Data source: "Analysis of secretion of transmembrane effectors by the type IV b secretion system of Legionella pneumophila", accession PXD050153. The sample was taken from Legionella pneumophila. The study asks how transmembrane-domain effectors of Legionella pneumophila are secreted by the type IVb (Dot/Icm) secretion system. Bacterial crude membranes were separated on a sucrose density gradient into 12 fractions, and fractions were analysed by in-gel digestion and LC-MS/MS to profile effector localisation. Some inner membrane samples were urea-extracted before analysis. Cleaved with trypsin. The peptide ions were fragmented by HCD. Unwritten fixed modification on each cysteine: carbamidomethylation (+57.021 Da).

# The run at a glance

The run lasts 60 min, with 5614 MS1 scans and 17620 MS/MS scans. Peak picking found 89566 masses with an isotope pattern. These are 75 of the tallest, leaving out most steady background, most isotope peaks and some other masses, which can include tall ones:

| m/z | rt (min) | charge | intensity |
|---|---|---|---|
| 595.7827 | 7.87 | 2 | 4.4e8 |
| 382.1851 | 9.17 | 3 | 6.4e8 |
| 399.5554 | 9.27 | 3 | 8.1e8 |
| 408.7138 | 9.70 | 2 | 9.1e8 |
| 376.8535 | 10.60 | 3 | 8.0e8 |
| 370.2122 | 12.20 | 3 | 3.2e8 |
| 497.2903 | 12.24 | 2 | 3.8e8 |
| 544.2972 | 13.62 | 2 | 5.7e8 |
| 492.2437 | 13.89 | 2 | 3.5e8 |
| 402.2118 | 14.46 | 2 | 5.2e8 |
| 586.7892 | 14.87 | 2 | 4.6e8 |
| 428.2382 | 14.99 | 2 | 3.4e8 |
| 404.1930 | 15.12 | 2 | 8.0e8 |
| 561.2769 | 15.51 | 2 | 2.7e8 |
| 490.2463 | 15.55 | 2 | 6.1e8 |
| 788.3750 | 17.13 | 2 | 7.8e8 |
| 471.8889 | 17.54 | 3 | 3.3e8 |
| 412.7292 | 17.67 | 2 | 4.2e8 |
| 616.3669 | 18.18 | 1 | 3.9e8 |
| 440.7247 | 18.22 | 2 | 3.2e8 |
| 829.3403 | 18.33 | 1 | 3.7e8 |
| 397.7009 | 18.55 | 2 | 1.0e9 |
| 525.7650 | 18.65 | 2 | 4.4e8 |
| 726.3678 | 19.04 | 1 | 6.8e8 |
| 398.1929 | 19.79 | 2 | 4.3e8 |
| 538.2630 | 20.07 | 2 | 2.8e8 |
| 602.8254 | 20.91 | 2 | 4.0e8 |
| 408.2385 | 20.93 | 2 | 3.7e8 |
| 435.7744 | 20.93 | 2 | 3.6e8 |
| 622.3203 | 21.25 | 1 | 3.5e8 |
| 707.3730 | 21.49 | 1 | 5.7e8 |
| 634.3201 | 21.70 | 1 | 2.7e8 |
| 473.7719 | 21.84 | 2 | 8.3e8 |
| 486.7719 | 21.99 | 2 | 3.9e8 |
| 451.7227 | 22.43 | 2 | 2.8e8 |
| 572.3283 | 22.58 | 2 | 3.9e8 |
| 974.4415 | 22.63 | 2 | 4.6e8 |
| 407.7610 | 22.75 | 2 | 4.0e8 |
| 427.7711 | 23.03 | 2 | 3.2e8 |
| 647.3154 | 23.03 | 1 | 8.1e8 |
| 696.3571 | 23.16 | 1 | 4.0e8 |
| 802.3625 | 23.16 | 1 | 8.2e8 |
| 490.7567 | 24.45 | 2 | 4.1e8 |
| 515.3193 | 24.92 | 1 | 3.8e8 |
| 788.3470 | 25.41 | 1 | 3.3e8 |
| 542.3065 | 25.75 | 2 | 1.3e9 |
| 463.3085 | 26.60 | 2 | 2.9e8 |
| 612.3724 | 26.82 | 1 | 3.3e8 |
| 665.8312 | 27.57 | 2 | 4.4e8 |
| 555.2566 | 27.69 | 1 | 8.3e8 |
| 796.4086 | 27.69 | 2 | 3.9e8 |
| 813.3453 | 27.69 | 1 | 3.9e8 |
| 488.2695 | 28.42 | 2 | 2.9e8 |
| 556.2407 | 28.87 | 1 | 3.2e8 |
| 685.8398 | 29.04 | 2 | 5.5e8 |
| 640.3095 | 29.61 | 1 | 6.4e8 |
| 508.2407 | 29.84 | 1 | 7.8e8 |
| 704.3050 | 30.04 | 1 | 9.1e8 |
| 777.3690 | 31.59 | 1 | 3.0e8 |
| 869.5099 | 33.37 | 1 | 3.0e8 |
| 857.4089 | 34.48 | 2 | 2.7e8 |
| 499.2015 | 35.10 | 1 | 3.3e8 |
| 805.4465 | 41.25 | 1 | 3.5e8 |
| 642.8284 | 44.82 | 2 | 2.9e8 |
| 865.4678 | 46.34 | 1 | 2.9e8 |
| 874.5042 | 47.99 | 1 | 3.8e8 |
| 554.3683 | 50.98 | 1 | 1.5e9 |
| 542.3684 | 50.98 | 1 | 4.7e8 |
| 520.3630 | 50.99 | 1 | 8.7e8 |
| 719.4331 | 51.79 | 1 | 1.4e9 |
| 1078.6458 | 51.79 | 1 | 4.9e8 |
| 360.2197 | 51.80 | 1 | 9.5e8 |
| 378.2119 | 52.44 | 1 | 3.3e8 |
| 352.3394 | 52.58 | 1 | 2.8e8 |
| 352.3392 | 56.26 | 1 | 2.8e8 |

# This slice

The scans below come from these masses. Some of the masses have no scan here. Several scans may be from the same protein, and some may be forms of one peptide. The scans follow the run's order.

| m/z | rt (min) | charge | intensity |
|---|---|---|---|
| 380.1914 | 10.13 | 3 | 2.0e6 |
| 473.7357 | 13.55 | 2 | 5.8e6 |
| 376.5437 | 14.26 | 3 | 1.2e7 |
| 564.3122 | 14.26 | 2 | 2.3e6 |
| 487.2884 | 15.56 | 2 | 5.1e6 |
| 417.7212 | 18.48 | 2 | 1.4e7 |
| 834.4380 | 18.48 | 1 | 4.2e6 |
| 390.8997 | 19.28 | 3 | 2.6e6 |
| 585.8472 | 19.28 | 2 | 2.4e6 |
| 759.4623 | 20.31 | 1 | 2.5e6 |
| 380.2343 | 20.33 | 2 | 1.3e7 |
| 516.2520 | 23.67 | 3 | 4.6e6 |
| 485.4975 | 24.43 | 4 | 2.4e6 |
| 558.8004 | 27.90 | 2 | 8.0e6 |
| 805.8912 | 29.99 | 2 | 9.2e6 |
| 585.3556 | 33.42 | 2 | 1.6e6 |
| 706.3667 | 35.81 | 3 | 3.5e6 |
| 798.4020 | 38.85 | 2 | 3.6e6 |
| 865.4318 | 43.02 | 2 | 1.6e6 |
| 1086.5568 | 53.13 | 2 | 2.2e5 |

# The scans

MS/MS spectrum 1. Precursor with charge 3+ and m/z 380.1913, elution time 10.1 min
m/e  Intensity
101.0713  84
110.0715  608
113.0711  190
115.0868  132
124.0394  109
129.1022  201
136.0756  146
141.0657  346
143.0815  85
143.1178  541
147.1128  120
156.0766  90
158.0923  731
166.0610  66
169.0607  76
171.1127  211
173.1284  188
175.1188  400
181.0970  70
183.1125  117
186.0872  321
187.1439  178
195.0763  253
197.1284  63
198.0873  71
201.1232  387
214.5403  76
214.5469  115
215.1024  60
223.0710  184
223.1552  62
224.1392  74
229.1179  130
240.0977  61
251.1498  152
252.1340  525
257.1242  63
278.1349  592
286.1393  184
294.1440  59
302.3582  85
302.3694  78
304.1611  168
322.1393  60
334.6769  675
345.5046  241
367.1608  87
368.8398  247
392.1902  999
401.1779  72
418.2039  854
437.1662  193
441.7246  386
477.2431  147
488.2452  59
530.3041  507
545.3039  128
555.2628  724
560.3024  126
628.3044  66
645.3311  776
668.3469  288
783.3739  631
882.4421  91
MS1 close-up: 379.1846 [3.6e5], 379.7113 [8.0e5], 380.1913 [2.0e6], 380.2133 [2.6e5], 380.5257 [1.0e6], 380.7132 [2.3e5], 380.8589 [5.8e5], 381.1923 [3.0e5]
Interpreted peaks: y6++ (392.1902), y3+ (418.2039), a2+ (158.0923), y4+ (555.2628), y5++ (334.6769), y6+ (783.3739), imm. H (110.0715), y4++ (278.1349), AV-CO internal (143.1178), y1+ (175.1188), DL-CO internal (201.1232), y7++ (441.7246), b2+ (186.0872), y5+ (668.3469), AV internal (171.1127), AVD internal (286.1393), y2+ (304.1611), LH internal (251.1498), y8++ (477.2431), AA-CO internal (115.0868), DL internal (229.1179), y7+ (882.4421), AA internal (143.0815), b2-NH3+ (169.0607), y3-NH3+ (401.1779), b3+ (257.1242), LH-CO internal (223.1552), b3-NH3+ (240.0977), VD internal (215.1024)
Call: NAAVDLHNER
Estimated confidence: 99%
Close rivals: none close
Source protein: SGNH/GDSL hydrolase family protein (JBJ86_04115, A0AAN5SZZ7)

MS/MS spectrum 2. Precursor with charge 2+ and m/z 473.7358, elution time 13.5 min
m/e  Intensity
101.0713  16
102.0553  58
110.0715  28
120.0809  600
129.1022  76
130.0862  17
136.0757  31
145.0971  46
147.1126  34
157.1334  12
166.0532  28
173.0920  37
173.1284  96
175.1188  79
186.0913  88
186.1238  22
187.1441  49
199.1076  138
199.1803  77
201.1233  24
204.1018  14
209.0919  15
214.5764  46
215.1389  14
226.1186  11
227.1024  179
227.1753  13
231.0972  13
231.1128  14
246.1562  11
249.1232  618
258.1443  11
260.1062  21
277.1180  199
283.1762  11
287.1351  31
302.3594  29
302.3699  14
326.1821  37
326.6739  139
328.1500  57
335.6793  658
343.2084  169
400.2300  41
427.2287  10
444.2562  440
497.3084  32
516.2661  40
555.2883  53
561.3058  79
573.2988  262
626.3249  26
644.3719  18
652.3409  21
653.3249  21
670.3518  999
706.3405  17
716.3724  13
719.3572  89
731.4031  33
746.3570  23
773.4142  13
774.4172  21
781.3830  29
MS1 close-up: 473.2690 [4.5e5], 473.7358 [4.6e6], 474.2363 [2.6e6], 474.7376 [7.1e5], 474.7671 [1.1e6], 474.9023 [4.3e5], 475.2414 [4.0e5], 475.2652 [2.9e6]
Interpreted peaks: y6+ (670.3518), y6++ (335.6793), a2+ (249.1232), imm. F (120.0809), y4+ (444.2562), y5+ (573.2988), b2+ (277.1180), EP internal (227.1024), y3+ (343.2084), y6-H2O++ (326.6739), TP internal (199.1076), y1+ (175.1188), imm. E (102.0553), PET internal (328.1500), y5-H2O+ (555.2883), y3-NH3+ (326.1821), y7-H2O+ (781.3830), y6-H2O+ (652.3409), y6-NH3+ (653.3249), EP-H2O internal (209.0919), ET internal (231.0972), y2+ (246.1562), y4-NH3+ (427.2287)
Call: FEPETPAR
Estimated confidence: 99%
Close rivals: none close
Source protein: LysM peptidoglycan-binding domain-containing protein (O6C86_02240, A0AAP3MBD5)

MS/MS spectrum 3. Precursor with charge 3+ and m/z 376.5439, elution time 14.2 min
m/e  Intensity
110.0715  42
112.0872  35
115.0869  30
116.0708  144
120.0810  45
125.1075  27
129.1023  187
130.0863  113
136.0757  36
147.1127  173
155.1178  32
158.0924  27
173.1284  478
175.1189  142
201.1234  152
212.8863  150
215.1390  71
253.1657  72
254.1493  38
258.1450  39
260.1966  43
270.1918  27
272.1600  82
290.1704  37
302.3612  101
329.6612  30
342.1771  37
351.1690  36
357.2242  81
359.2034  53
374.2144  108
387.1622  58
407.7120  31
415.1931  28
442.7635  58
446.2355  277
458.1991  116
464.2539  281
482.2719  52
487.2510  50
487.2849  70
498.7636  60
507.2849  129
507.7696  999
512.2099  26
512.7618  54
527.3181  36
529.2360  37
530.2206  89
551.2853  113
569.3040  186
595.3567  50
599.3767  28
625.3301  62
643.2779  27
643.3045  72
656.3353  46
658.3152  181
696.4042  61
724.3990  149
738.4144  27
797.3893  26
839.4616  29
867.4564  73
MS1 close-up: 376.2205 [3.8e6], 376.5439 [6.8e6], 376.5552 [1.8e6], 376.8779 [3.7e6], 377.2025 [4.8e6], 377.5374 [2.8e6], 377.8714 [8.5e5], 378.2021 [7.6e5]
Interpreted peaks: y9++ (507.7696), a2+ (173.1284), y8++ (464.2539), y4+ (446.2355), y6+ (658.3152), b2+ (201.1234), y1+ (175.1189), SLR internal (357.2242), y9-H2O++ (498.7636), y3+ (359.2034), LRPD internal (482.2719), y3-NH3+ (342.1771), imm. R-NH3 (112.0872), y7++ (407.7120), y6++ (329.6612), LR internal (270.1918), y1-NH3+ (158.0924), y7-NH3+ (797.3893)
Call: LSLRPDSPSR
Estimated confidence: 99%
Close rivals: none close
Source protein: LysM peptidoglycan-binding domain-containing protein (O6C86_02240, A0AAP3MBD5)

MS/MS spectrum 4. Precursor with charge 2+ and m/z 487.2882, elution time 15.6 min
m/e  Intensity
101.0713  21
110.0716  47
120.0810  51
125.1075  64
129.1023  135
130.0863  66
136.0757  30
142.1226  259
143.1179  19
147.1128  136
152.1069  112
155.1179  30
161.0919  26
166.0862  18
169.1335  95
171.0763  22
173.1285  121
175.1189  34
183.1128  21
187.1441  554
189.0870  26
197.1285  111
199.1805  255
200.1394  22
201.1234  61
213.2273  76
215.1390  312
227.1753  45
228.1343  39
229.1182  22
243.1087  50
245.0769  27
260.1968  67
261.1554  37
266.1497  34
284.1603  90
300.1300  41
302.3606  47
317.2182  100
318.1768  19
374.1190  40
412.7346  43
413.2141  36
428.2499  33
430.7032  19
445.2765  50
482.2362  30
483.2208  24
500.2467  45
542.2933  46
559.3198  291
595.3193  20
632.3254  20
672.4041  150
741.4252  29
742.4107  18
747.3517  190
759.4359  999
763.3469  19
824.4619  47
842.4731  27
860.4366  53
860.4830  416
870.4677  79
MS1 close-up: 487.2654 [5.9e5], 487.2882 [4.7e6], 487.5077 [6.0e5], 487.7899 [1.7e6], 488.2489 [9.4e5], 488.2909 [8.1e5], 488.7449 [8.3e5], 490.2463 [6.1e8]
Interpreted peaks: y7+ (759.4359), a2+ (187.1441), y8+ (860.4830), b2+ (215.1390), y5+ (559.3198), y6+ (672.4041), y1+ (147.1128), y1-H2O+ (129.1023), SI-CO internal (173.1285), b2-H2O+ (197.1285), y3+ (317.2182), b3-H2O+ (284.1603), y2+ (260.1968), y1-NH3+ (130.0863), SI internal (201.1234), y4+ (445.2765), NQ internal (243.1087), y5-NH3+ (542.2933), NQG internal (300.1300), IN internal (228.1343), INQG internal (413.2141), y4-NH3+ (428.2499), y7-H2O+ (741.4252), y8-H2O+ (842.4731), TS internal (189.0870), TS-CO internal (161.0919), TS-H2O internal (171.0763), IN-CO internal (200.1394), imm. Q (101.0713), SI-H2O internal (183.1128), y7-NH3+ (742.4107)
Call: LTSINQGIK
Estimated confidence: 99%
Close rivals: none close
Source protein: LysM peptidoglycan-binding domain-containing protein (O6C86_02240, A0AAP3MBD5)

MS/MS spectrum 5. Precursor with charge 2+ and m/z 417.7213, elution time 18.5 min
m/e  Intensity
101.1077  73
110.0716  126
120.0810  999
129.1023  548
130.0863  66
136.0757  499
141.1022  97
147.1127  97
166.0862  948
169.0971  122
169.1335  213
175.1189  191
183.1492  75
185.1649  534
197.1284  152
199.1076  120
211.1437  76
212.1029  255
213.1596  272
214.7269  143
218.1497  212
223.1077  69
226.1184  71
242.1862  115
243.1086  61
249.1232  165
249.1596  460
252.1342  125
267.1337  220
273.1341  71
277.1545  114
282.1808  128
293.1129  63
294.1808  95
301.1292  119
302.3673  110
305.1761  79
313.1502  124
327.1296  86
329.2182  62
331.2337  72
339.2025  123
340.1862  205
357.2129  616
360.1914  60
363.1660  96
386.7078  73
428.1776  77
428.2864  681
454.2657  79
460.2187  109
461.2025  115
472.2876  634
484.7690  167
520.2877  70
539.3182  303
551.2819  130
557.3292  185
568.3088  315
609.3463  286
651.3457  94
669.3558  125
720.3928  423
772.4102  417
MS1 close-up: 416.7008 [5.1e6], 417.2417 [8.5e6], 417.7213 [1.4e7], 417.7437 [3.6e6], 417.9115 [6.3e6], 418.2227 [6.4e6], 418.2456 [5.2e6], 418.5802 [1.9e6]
Interpreted peaks: imm. F (120.0810), y1+ (166.0862), b3+ (357.2129), b5+ (568.3088), y2+ (267.1337), b3-NH3+ (340.1862), y2-H2O+ (249.1232), b5-NH3+ (551.2819), b6+ (669.3558), PNT internal (313.1502), b3-H2O+ (339.2025), y4-NH3+ (461.2025), b2+ (242.1862), y4-H2O+ (460.2187), y3-H2O+ (363.1660), b6-H2O+ (651.3457), DPN internal (327.1296), b4+ (454.2657), DPNT internal (428.1776), a1+ (101.1077), a3+ (329.2182)
Call: KIDPNTF
Estimated confidence: 98%
Close rivals: none close
Source protein: Protein-disulfide reductase DsbD (C3928_04150, A0A2S6F3C9)

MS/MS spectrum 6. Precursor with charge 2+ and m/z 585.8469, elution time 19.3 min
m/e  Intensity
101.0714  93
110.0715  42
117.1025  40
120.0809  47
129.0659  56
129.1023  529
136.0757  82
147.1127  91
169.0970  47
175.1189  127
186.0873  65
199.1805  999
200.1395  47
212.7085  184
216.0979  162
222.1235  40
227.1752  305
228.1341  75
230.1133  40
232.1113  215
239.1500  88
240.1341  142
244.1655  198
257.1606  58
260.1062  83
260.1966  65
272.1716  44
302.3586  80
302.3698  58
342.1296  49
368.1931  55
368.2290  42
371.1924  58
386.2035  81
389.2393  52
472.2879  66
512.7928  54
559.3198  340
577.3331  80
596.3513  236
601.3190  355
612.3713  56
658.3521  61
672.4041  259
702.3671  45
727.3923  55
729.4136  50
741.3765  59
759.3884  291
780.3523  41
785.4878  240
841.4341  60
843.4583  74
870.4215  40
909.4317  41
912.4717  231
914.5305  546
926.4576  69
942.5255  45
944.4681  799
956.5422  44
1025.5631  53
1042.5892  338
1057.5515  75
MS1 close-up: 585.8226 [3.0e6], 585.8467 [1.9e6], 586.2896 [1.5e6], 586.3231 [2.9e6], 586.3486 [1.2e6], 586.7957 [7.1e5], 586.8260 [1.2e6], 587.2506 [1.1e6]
Interpreted peaks: y8+ (914.5305), y5+ (559.3198), y9+ (1042.5892), y6+ (672.4041), y7+ (785.4878), b2-NH3+ (240.1341), y1+ (175.1189), imm. Q (101.0714), b2-H2O+ (239.1500), b3+ (386.2035), precursor-NH3++ (577.3331), y4+ (472.2879), QEL internal (371.1924), b2+ (257.1606), b5+ (612.3713), b3-H2O+ (368.1931), y9-H2O++ (512.7928), y9-NH3+ (1025.5631), y3-NH3+ (368.2290)
Call: KQELISSPLR
Estimated confidence: 99%
Close rivals: none close
Source protein: histidine kinase (JBK99_04515, A0AAN5TA93)

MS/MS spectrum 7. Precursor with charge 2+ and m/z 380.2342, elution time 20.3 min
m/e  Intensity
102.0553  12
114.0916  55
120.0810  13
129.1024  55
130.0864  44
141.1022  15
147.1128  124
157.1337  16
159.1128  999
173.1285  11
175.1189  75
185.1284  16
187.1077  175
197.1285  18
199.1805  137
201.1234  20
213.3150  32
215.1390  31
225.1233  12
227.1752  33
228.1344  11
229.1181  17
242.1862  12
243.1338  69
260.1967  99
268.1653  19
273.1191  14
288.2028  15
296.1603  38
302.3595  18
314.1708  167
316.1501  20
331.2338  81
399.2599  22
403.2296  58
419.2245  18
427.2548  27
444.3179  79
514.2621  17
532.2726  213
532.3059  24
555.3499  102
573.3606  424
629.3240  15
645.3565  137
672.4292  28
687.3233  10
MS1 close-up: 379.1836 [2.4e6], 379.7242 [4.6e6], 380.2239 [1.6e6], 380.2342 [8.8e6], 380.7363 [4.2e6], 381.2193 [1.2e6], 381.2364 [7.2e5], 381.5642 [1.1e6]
Interpreted peaks: a2+ (159.1128), y5+ (573.3606), b2+ (187.1077), ELA internal (314.1708), y1+ (147.1128), y5-H2O+ (555.3499), y2+ (260.1967), y3+ (331.2338), y4+ (444.3179), EL internal (243.1338), y1-H2O+ (129.1024), y1-NH3+ (130.0864), ELA-H2O internal (296.1603), EL-CO internal (215.1390), y6+ (672.4292), ELAI internal (427.2548), b3+ (316.1501), VE-CO internal (201.1234), VE internal (229.1181), LA internal (185.1284), LA-CO internal (157.1337), EL-H2O internal (225.1233), imm. E (102.0553), y2-H2O+ (242.1862)
Call: SVELAIK
Estimated confidence: 99%
Close rivals: none close
Source protein: Protein-disulfide reductase DsbD (C3928_04150, A0A2S6F3C9)

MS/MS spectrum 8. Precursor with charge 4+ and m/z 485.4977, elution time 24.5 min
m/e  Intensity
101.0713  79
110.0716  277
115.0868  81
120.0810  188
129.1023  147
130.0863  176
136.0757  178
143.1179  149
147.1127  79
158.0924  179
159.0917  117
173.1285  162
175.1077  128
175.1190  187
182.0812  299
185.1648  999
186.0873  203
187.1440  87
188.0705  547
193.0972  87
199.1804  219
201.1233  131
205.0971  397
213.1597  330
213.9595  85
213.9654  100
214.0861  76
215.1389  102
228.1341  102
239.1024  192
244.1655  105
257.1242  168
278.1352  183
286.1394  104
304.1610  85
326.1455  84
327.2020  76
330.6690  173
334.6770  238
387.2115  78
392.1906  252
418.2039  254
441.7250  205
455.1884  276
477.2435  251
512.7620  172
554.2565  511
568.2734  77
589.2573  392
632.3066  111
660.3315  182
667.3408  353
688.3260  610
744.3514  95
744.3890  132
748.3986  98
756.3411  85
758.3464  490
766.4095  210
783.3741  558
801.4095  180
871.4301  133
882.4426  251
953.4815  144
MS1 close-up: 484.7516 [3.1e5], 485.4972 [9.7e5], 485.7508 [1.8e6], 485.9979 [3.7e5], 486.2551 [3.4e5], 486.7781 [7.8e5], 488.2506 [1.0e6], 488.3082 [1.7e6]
Against scan 1, this peptide measures about 800.41 Da heavier. The peaks in common include scan 1's y3+, y4++, y5++, y6+, y6++, y7+, y7++ and y8++.
Interpreted peaks: b6+ (688.3260), y6+ (783.3741), b5+ (589.2573), y12-NH3++ (667.3408), imm. H (110.0716), y3+ (418.2039), y6++ (392.1906), y7+ (882.4426), y8++ (477.2435), y5++ (334.6770), y7++ (441.7250), y1+ (175.1190), y4++ (278.1352), a6+ (660.3315), b7+ (801.4095), y1-NH3+ (158.0924), y9++ (512.7620), NAA internal (257.1242), y8+ (953.4815), a2+ (175.1077), AVD internal (286.1394), y2+ (304.1610), VLN internal (327.2020)
Call: TTDRDVLNAAVDLHNER
Estimated confidence: 99%
Close rivals: none close
Source protein: SGNH/GDSL hydrolase family protein (JBJ86_04115, A0AAN5SZZ7)

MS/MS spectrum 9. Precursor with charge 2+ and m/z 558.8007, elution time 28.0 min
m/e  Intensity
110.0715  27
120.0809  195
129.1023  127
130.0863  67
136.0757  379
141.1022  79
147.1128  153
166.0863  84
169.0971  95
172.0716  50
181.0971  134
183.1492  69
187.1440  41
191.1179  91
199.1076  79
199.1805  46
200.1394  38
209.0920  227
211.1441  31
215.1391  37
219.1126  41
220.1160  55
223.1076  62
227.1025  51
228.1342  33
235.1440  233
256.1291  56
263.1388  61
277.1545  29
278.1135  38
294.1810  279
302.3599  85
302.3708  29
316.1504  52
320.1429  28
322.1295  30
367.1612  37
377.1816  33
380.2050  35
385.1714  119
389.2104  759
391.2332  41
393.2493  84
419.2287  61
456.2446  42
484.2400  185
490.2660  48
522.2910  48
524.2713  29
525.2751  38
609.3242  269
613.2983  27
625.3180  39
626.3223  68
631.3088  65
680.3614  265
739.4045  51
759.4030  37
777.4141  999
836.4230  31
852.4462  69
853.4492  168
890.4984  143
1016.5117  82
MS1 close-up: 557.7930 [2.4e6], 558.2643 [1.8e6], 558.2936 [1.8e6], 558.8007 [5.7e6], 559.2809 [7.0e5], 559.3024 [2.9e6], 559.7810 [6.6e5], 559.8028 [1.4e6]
Interpreted peaks: y7+ (777.4141), y7++ (389.2104), y2+ (294.1810), y5+ (609.3242), y6+ (680.3614), b2-H2O+ (209.0920), imm. F (120.0809), PASEV internal (484.2400), y1+ (147.1128), y8+ (890.4984), y1-H2O+ (129.1023), PASE internal (385.1714), PA internal (169.0971), y3+ (393.2493), PA-CO internal (141.1022), a2+ (199.1076), PL-CO internal (183.1492), y1-NH3+ (130.0863), PASEVF internal (631.3088), b4-H2O+ (419.2287), PAS internal (256.1291), SEV internal (316.1504), b2+ (227.1025), y4+ (522.2910), b5-H2O+ (490.2660), y7-H2O+ (759.4030), y7-H2O++ (380.2050), PL internal (211.1441), y2-NH3+ (277.1545)
Call: EPLPASEVFK
Estimated confidence: 99%
Close rivals: none close
Source protein: Protein-disulfide reductase DsbD (C3928_04150, A0A2S6F3C9)

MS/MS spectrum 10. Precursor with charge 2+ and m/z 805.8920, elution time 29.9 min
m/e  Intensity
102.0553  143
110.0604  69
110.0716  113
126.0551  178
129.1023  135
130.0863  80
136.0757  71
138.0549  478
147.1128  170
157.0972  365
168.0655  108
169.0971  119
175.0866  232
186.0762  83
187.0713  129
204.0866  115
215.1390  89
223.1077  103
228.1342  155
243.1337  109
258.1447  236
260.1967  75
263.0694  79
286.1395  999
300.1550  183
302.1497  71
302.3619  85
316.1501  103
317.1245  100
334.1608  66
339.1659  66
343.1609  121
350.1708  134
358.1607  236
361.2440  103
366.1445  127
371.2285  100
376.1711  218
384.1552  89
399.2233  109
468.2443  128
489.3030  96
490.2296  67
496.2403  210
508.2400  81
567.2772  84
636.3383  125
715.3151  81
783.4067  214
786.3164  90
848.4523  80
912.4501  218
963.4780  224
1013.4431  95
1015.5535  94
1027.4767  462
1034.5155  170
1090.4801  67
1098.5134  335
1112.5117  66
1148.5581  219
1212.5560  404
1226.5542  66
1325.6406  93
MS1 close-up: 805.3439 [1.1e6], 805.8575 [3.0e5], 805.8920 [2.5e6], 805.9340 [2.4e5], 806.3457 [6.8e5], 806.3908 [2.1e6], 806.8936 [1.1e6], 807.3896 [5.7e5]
Interpreted peaks: b3+ (286.1395), y8+ (1027.4767), y10+ (1212.5560), b2+ (157.0972), y9+ (1098.5134), a3+ (258.1447), y8-CH4SO+ (963.4780), y10-CH4SO+ (1148.5581), y7+ (912.4501), y6+ (783.4067), b5-NH3+ (496.2403), GEL internal (300.1550), y9-CH4SO+ (1034.5155), y1+ (147.1128), LN internal (228.1342), imm. E (102.0553), a2+ (129.1023), GE internal (187.0713), y5+ (636.3383), b4+ (399.2233), EL internal (243.1337), y3+ (361.2440), a4+ (371.2285), y4+ (489.3030), y11+ (1325.6406), TI internal (215.1390), b6-NH3+ (567.2772), y1-NH3+ (130.0863), y7-CH4SO+ (848.4523), y2+ (260.1967), M[Oxidation]QTI internal (490.2296)
Call: VGELNADEFM[Oxidation]QTIK
Estimated confidence: 99%
Close rivals: none close
Source protein: Protein-disulfide reductase DsbD (C3928_04150, A0A2S6F3C9)

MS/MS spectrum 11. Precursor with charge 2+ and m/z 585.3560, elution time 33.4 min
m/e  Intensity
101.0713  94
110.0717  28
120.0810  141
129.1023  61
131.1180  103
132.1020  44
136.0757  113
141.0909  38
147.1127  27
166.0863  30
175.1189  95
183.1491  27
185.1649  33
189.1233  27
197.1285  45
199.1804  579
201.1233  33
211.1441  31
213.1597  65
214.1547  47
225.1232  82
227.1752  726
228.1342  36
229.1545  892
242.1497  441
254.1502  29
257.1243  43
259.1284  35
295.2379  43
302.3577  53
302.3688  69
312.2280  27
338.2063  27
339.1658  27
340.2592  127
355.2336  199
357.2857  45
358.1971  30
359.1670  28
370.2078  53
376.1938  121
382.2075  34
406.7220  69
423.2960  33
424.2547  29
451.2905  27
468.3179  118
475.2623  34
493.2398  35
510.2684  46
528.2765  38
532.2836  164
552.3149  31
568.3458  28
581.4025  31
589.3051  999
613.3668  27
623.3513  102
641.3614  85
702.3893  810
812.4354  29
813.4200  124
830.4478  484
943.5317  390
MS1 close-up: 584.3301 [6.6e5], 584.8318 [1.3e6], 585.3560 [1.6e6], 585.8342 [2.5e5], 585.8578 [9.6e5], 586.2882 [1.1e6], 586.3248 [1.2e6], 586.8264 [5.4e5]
Interpreted peaks: y6+ (589.3051), y7+ (702.3893), b2+ (227.1752), a2+ (199.1804), y8+ (830.4478), LQ internal (242.1497), y9+ (943.5317), LLQ internal (355.2336), y5+ (532.2836), b3+ (340.2592), y8-NH3+ (813.4200), y3+ (376.1938), b4+ (468.3179), y1+ (175.1189), imm. Q (101.0713), y8-H2O++ (406.7220), LQ-CO internal (214.1547), LGG internal (228.1342), y4+ (475.2623), b5+ (581.4025), y8-H2O+ (812.4354), y3-NH3+ (359.1670), b4-NH3+ (451.2905)
Call: LLLQLGGVSNR
Estimated confidence: 99%
Close rivals: none close
Source protein: histidine kinase (JBK99_04515, A0AAN5TA93)

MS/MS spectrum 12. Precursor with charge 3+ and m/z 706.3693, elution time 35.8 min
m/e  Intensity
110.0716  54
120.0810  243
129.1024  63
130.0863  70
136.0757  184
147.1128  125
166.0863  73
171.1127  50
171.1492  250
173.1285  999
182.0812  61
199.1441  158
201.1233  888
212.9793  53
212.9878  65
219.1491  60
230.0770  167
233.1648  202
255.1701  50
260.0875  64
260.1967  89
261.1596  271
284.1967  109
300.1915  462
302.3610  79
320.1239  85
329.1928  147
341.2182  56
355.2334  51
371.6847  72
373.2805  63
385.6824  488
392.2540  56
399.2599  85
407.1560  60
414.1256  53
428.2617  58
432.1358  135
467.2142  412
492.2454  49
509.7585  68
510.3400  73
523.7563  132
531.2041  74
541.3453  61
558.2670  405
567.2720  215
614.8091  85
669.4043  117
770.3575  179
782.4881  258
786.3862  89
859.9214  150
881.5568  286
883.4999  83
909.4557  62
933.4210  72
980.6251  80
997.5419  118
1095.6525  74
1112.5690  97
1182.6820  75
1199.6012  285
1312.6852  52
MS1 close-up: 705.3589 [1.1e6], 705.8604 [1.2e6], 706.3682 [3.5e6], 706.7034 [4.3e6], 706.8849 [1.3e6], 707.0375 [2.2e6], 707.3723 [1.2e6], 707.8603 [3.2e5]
Interpreted peaks: a2+ (173.1285), b2+ (201.1233), b3+ (300.1915), y11+ (1199.6012), VV-CO internal (171.1492), imm. F (120.0810), DN internal (230.0770), VV internal (199.1441), y16++ (859.9214), y1+ (147.1128), y9+ (997.5419), y10+ (1112.5690), y2+ (260.1967), y15++ (786.3862), FGD internal (320.1239), b4+ (399.2599), y8+ (883.4999), y4+ (510.3400), y1-NH3+ (130.0863), GDS internal (260.0875), y1-H2O+ (129.1024), y3+ (373.2805), y17++ (909.4557), FGDS internal (407.1560), imm. H (110.0716), y12+ (1312.6852)
Call: SIVVFGDSLSDNGNTTHLLK
Estimated confidence: 99%
Close rivals: none close
Source protein: SGNH/GDSL hydrolase family protein (JBJ86_04115, A0AAN5SZZ7)

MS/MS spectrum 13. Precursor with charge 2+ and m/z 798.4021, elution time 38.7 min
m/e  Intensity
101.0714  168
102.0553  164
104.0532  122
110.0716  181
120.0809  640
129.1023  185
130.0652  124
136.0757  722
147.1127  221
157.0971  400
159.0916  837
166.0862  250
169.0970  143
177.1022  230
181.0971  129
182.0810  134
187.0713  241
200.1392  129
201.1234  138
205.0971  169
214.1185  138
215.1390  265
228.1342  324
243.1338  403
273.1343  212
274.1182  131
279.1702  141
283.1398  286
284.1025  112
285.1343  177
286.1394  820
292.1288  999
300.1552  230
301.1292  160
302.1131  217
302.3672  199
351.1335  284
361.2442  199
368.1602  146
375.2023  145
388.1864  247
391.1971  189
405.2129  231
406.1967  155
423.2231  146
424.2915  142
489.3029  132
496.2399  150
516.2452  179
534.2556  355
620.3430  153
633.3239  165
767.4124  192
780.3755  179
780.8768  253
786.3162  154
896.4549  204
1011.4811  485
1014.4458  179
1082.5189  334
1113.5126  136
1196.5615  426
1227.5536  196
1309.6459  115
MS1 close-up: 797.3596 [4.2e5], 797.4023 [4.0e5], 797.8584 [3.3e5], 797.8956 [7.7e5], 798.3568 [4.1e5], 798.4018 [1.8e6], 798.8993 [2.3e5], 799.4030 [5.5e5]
Interpreted peaks: b3+ (286.1394), imm. F (120.0809), y8+ (1011.4811), y10+ (1196.5615), b2+ (157.0971), y9+ (1082.5189), GEL internal (300.1552), y1+ (147.1127), y7+ (896.4549), y3+ (361.2442), y6+ (767.4124), a2+ (129.1023), imm. Q (101.0714), imm. E (102.0553), y5+ (620.3430), b5-NH3+ (496.2399), y4+ (489.3029), imm. M (104.0532), y11+ (1309.6459)
Call: VGELNADEFMQTIK with an M+1 precursor
Estimated confidence: 90%
Close rivals: none close
Source protein: Protein-disulfide reductase DsbD (C3928_04150, A0A2S6F3C9)

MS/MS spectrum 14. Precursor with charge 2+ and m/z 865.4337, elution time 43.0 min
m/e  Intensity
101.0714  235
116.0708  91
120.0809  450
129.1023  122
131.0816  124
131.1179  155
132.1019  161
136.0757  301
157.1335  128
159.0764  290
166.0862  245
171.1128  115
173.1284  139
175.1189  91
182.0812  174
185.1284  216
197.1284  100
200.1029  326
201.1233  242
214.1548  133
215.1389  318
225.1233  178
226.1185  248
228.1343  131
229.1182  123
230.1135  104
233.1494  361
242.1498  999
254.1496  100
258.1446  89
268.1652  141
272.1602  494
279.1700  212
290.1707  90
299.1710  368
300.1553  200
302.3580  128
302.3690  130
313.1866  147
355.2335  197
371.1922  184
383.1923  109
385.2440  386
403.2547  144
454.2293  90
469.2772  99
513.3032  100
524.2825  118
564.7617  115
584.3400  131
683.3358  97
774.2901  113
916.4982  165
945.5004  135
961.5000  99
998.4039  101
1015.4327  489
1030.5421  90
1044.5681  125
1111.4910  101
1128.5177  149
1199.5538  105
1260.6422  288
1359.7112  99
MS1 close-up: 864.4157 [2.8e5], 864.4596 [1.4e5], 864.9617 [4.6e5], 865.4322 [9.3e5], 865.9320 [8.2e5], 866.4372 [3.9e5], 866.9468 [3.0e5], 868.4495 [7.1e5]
Interpreted peaks: b2+ (242.1498), y3-H2O+ (272.1602), b9+ (1015.4327), y4-H2O+ (385.2440), QLG internal (299.1710), y2+ (233.1494), y2-H2O+ (215.1389), imm. Q (101.0714), DIA internal (300.1553), b3+ (355.2335), b2-NH3+ (225.1233), y1+ (132.1019), b10+ (1128.5177), IAQ internal (313.1866), y4+ (403.2547), a2+ (214.1548), y6-H2O+ (584.3400), b11+ (1199.5538), b10-NH3+ (1111.4910), b9-NH3+ (998.4039), y5-H2O+ (513.3032), b4+ (469.2772), y3+ (290.1707)
Call: IQLNSDNDDIAQLGTL
Estimated confidence: 99%
Close rivals: none close
Source protein: Protein-disulfide reductase DsbD (C3928_04150, A0A2S6F3C9)

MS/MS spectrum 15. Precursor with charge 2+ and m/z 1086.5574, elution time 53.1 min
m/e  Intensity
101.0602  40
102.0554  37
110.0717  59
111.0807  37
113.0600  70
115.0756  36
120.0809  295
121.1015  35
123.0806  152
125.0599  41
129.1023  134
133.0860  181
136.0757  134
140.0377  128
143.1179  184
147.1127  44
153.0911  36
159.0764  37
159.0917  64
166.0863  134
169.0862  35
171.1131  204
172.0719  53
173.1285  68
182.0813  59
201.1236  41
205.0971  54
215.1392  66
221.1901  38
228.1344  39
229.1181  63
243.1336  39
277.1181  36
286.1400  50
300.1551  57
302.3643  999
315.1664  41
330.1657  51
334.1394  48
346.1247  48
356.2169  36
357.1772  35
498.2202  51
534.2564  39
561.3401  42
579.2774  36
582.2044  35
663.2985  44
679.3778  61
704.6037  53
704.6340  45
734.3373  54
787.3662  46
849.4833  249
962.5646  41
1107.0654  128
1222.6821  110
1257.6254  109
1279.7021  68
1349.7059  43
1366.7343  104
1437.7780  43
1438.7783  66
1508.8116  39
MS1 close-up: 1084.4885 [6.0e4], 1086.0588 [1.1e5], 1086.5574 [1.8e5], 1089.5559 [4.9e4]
Interpreted peaks: -
Call: no confident match

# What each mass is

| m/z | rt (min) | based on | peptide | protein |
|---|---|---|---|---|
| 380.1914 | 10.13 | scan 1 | NAAVDLHNER | SGNH/GDSL hydrolase family protein (A0AAN5SZZ7) |
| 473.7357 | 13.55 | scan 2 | FEPETPAR | LysM peptidoglycan-binding domain-containing protein (A0AAP3MBD5) |
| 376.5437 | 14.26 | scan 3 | LSLRPDSPSR | LysM peptidoglycan-binding domain-containing protein (A0AAP3MBD5) |
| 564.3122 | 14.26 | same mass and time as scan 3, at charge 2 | LSLRPDSPSR | LysM peptidoglycan-binding domain-containing protein (A0AAP3MBD5) |
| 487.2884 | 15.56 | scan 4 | LTSINQGIK | LysM peptidoglycan-binding domain-containing protein (A0AAP3MBD5) |
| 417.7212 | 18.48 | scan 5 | KIDPNTF | Protein-disulfide reductase DsbD (A0A2S6F3C9) |
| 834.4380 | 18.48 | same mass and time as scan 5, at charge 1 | KIDPNTF | Protein-disulfide reductase DsbD (A0A2S6F3C9) |
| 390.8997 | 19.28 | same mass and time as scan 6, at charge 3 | KQELISSPLR | histidine kinase (A0AAN5TA93) |
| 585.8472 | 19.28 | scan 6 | KQELISSPLR | histidine kinase (A0AAN5TA93) |
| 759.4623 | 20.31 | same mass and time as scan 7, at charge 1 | SVELAIK | Protein-disulfide reductase DsbD (A0A2S6F3C9) |
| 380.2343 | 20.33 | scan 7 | SVELAIK | Protein-disulfide reductase DsbD (A0A2S6F3C9) |
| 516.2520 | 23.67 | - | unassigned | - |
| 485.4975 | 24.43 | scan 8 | TTDRDVLNAAVDLHNER | SGNH/GDSL hydrolase family protein (A0AAN5SZZ7) |
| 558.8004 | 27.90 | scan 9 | EPLPASEVFK | Protein-disulfide reductase DsbD (A0A2S6F3C9) |
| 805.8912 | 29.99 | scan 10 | VGELNADEFM[Oxidation]QTIK | Protein-disulfide reductase DsbD (A0A2S6F3C9) |
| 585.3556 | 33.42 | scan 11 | LLLQLGGVSNR | histidine kinase (A0AAN5TA93) |
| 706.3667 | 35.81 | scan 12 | SIVVFGDSLSDNGNTTHLLK | SGNH/GDSL hydrolase family protein (A0AAN5SZZ7) |
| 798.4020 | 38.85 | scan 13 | VGELNADEFMQTIK with an M+1 precursor | Protein-disulfide reductase DsbD (A0A2S6F3C9) |
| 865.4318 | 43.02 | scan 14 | IQLNSDNDDIAQLGTL | Protein-disulfide reductase DsbD (A0A2S6F3C9) |
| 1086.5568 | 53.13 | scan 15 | unassigned | - |

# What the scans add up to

- Scans 1, 8 and 12: 3 peptides of SGNH/GDSL hydrolase family protein (JBJ86_04115, A0AAN5SZZ7). These scans cover residues 30-49 and 282-298 of its 433 residues.
- Scans 2, 3 and 4: 3 peptides of LysM peptidoglycan-binding domain-containing protein (O6C86_02240, A0AAP3MBD5). These scans cover residues 19-28, 212-220 and 237-244 of its 345 residues.
- Scans 5, 7, 9, 10, 13 and 14: 5 peptides of Protein-disulfide reductase DsbD (C3928_04150, A0A2S6F3C9). These scans cover residues 30-39, 44-50, 67-82, 491-497 and 581-594 of its 599 residues.
- Scans 6 and 11: 2 peptides of histidine kinase (JBK99_04515, A0AAN5TA93). These scans cover residues 232-241 and 244-254 of its 429 residues.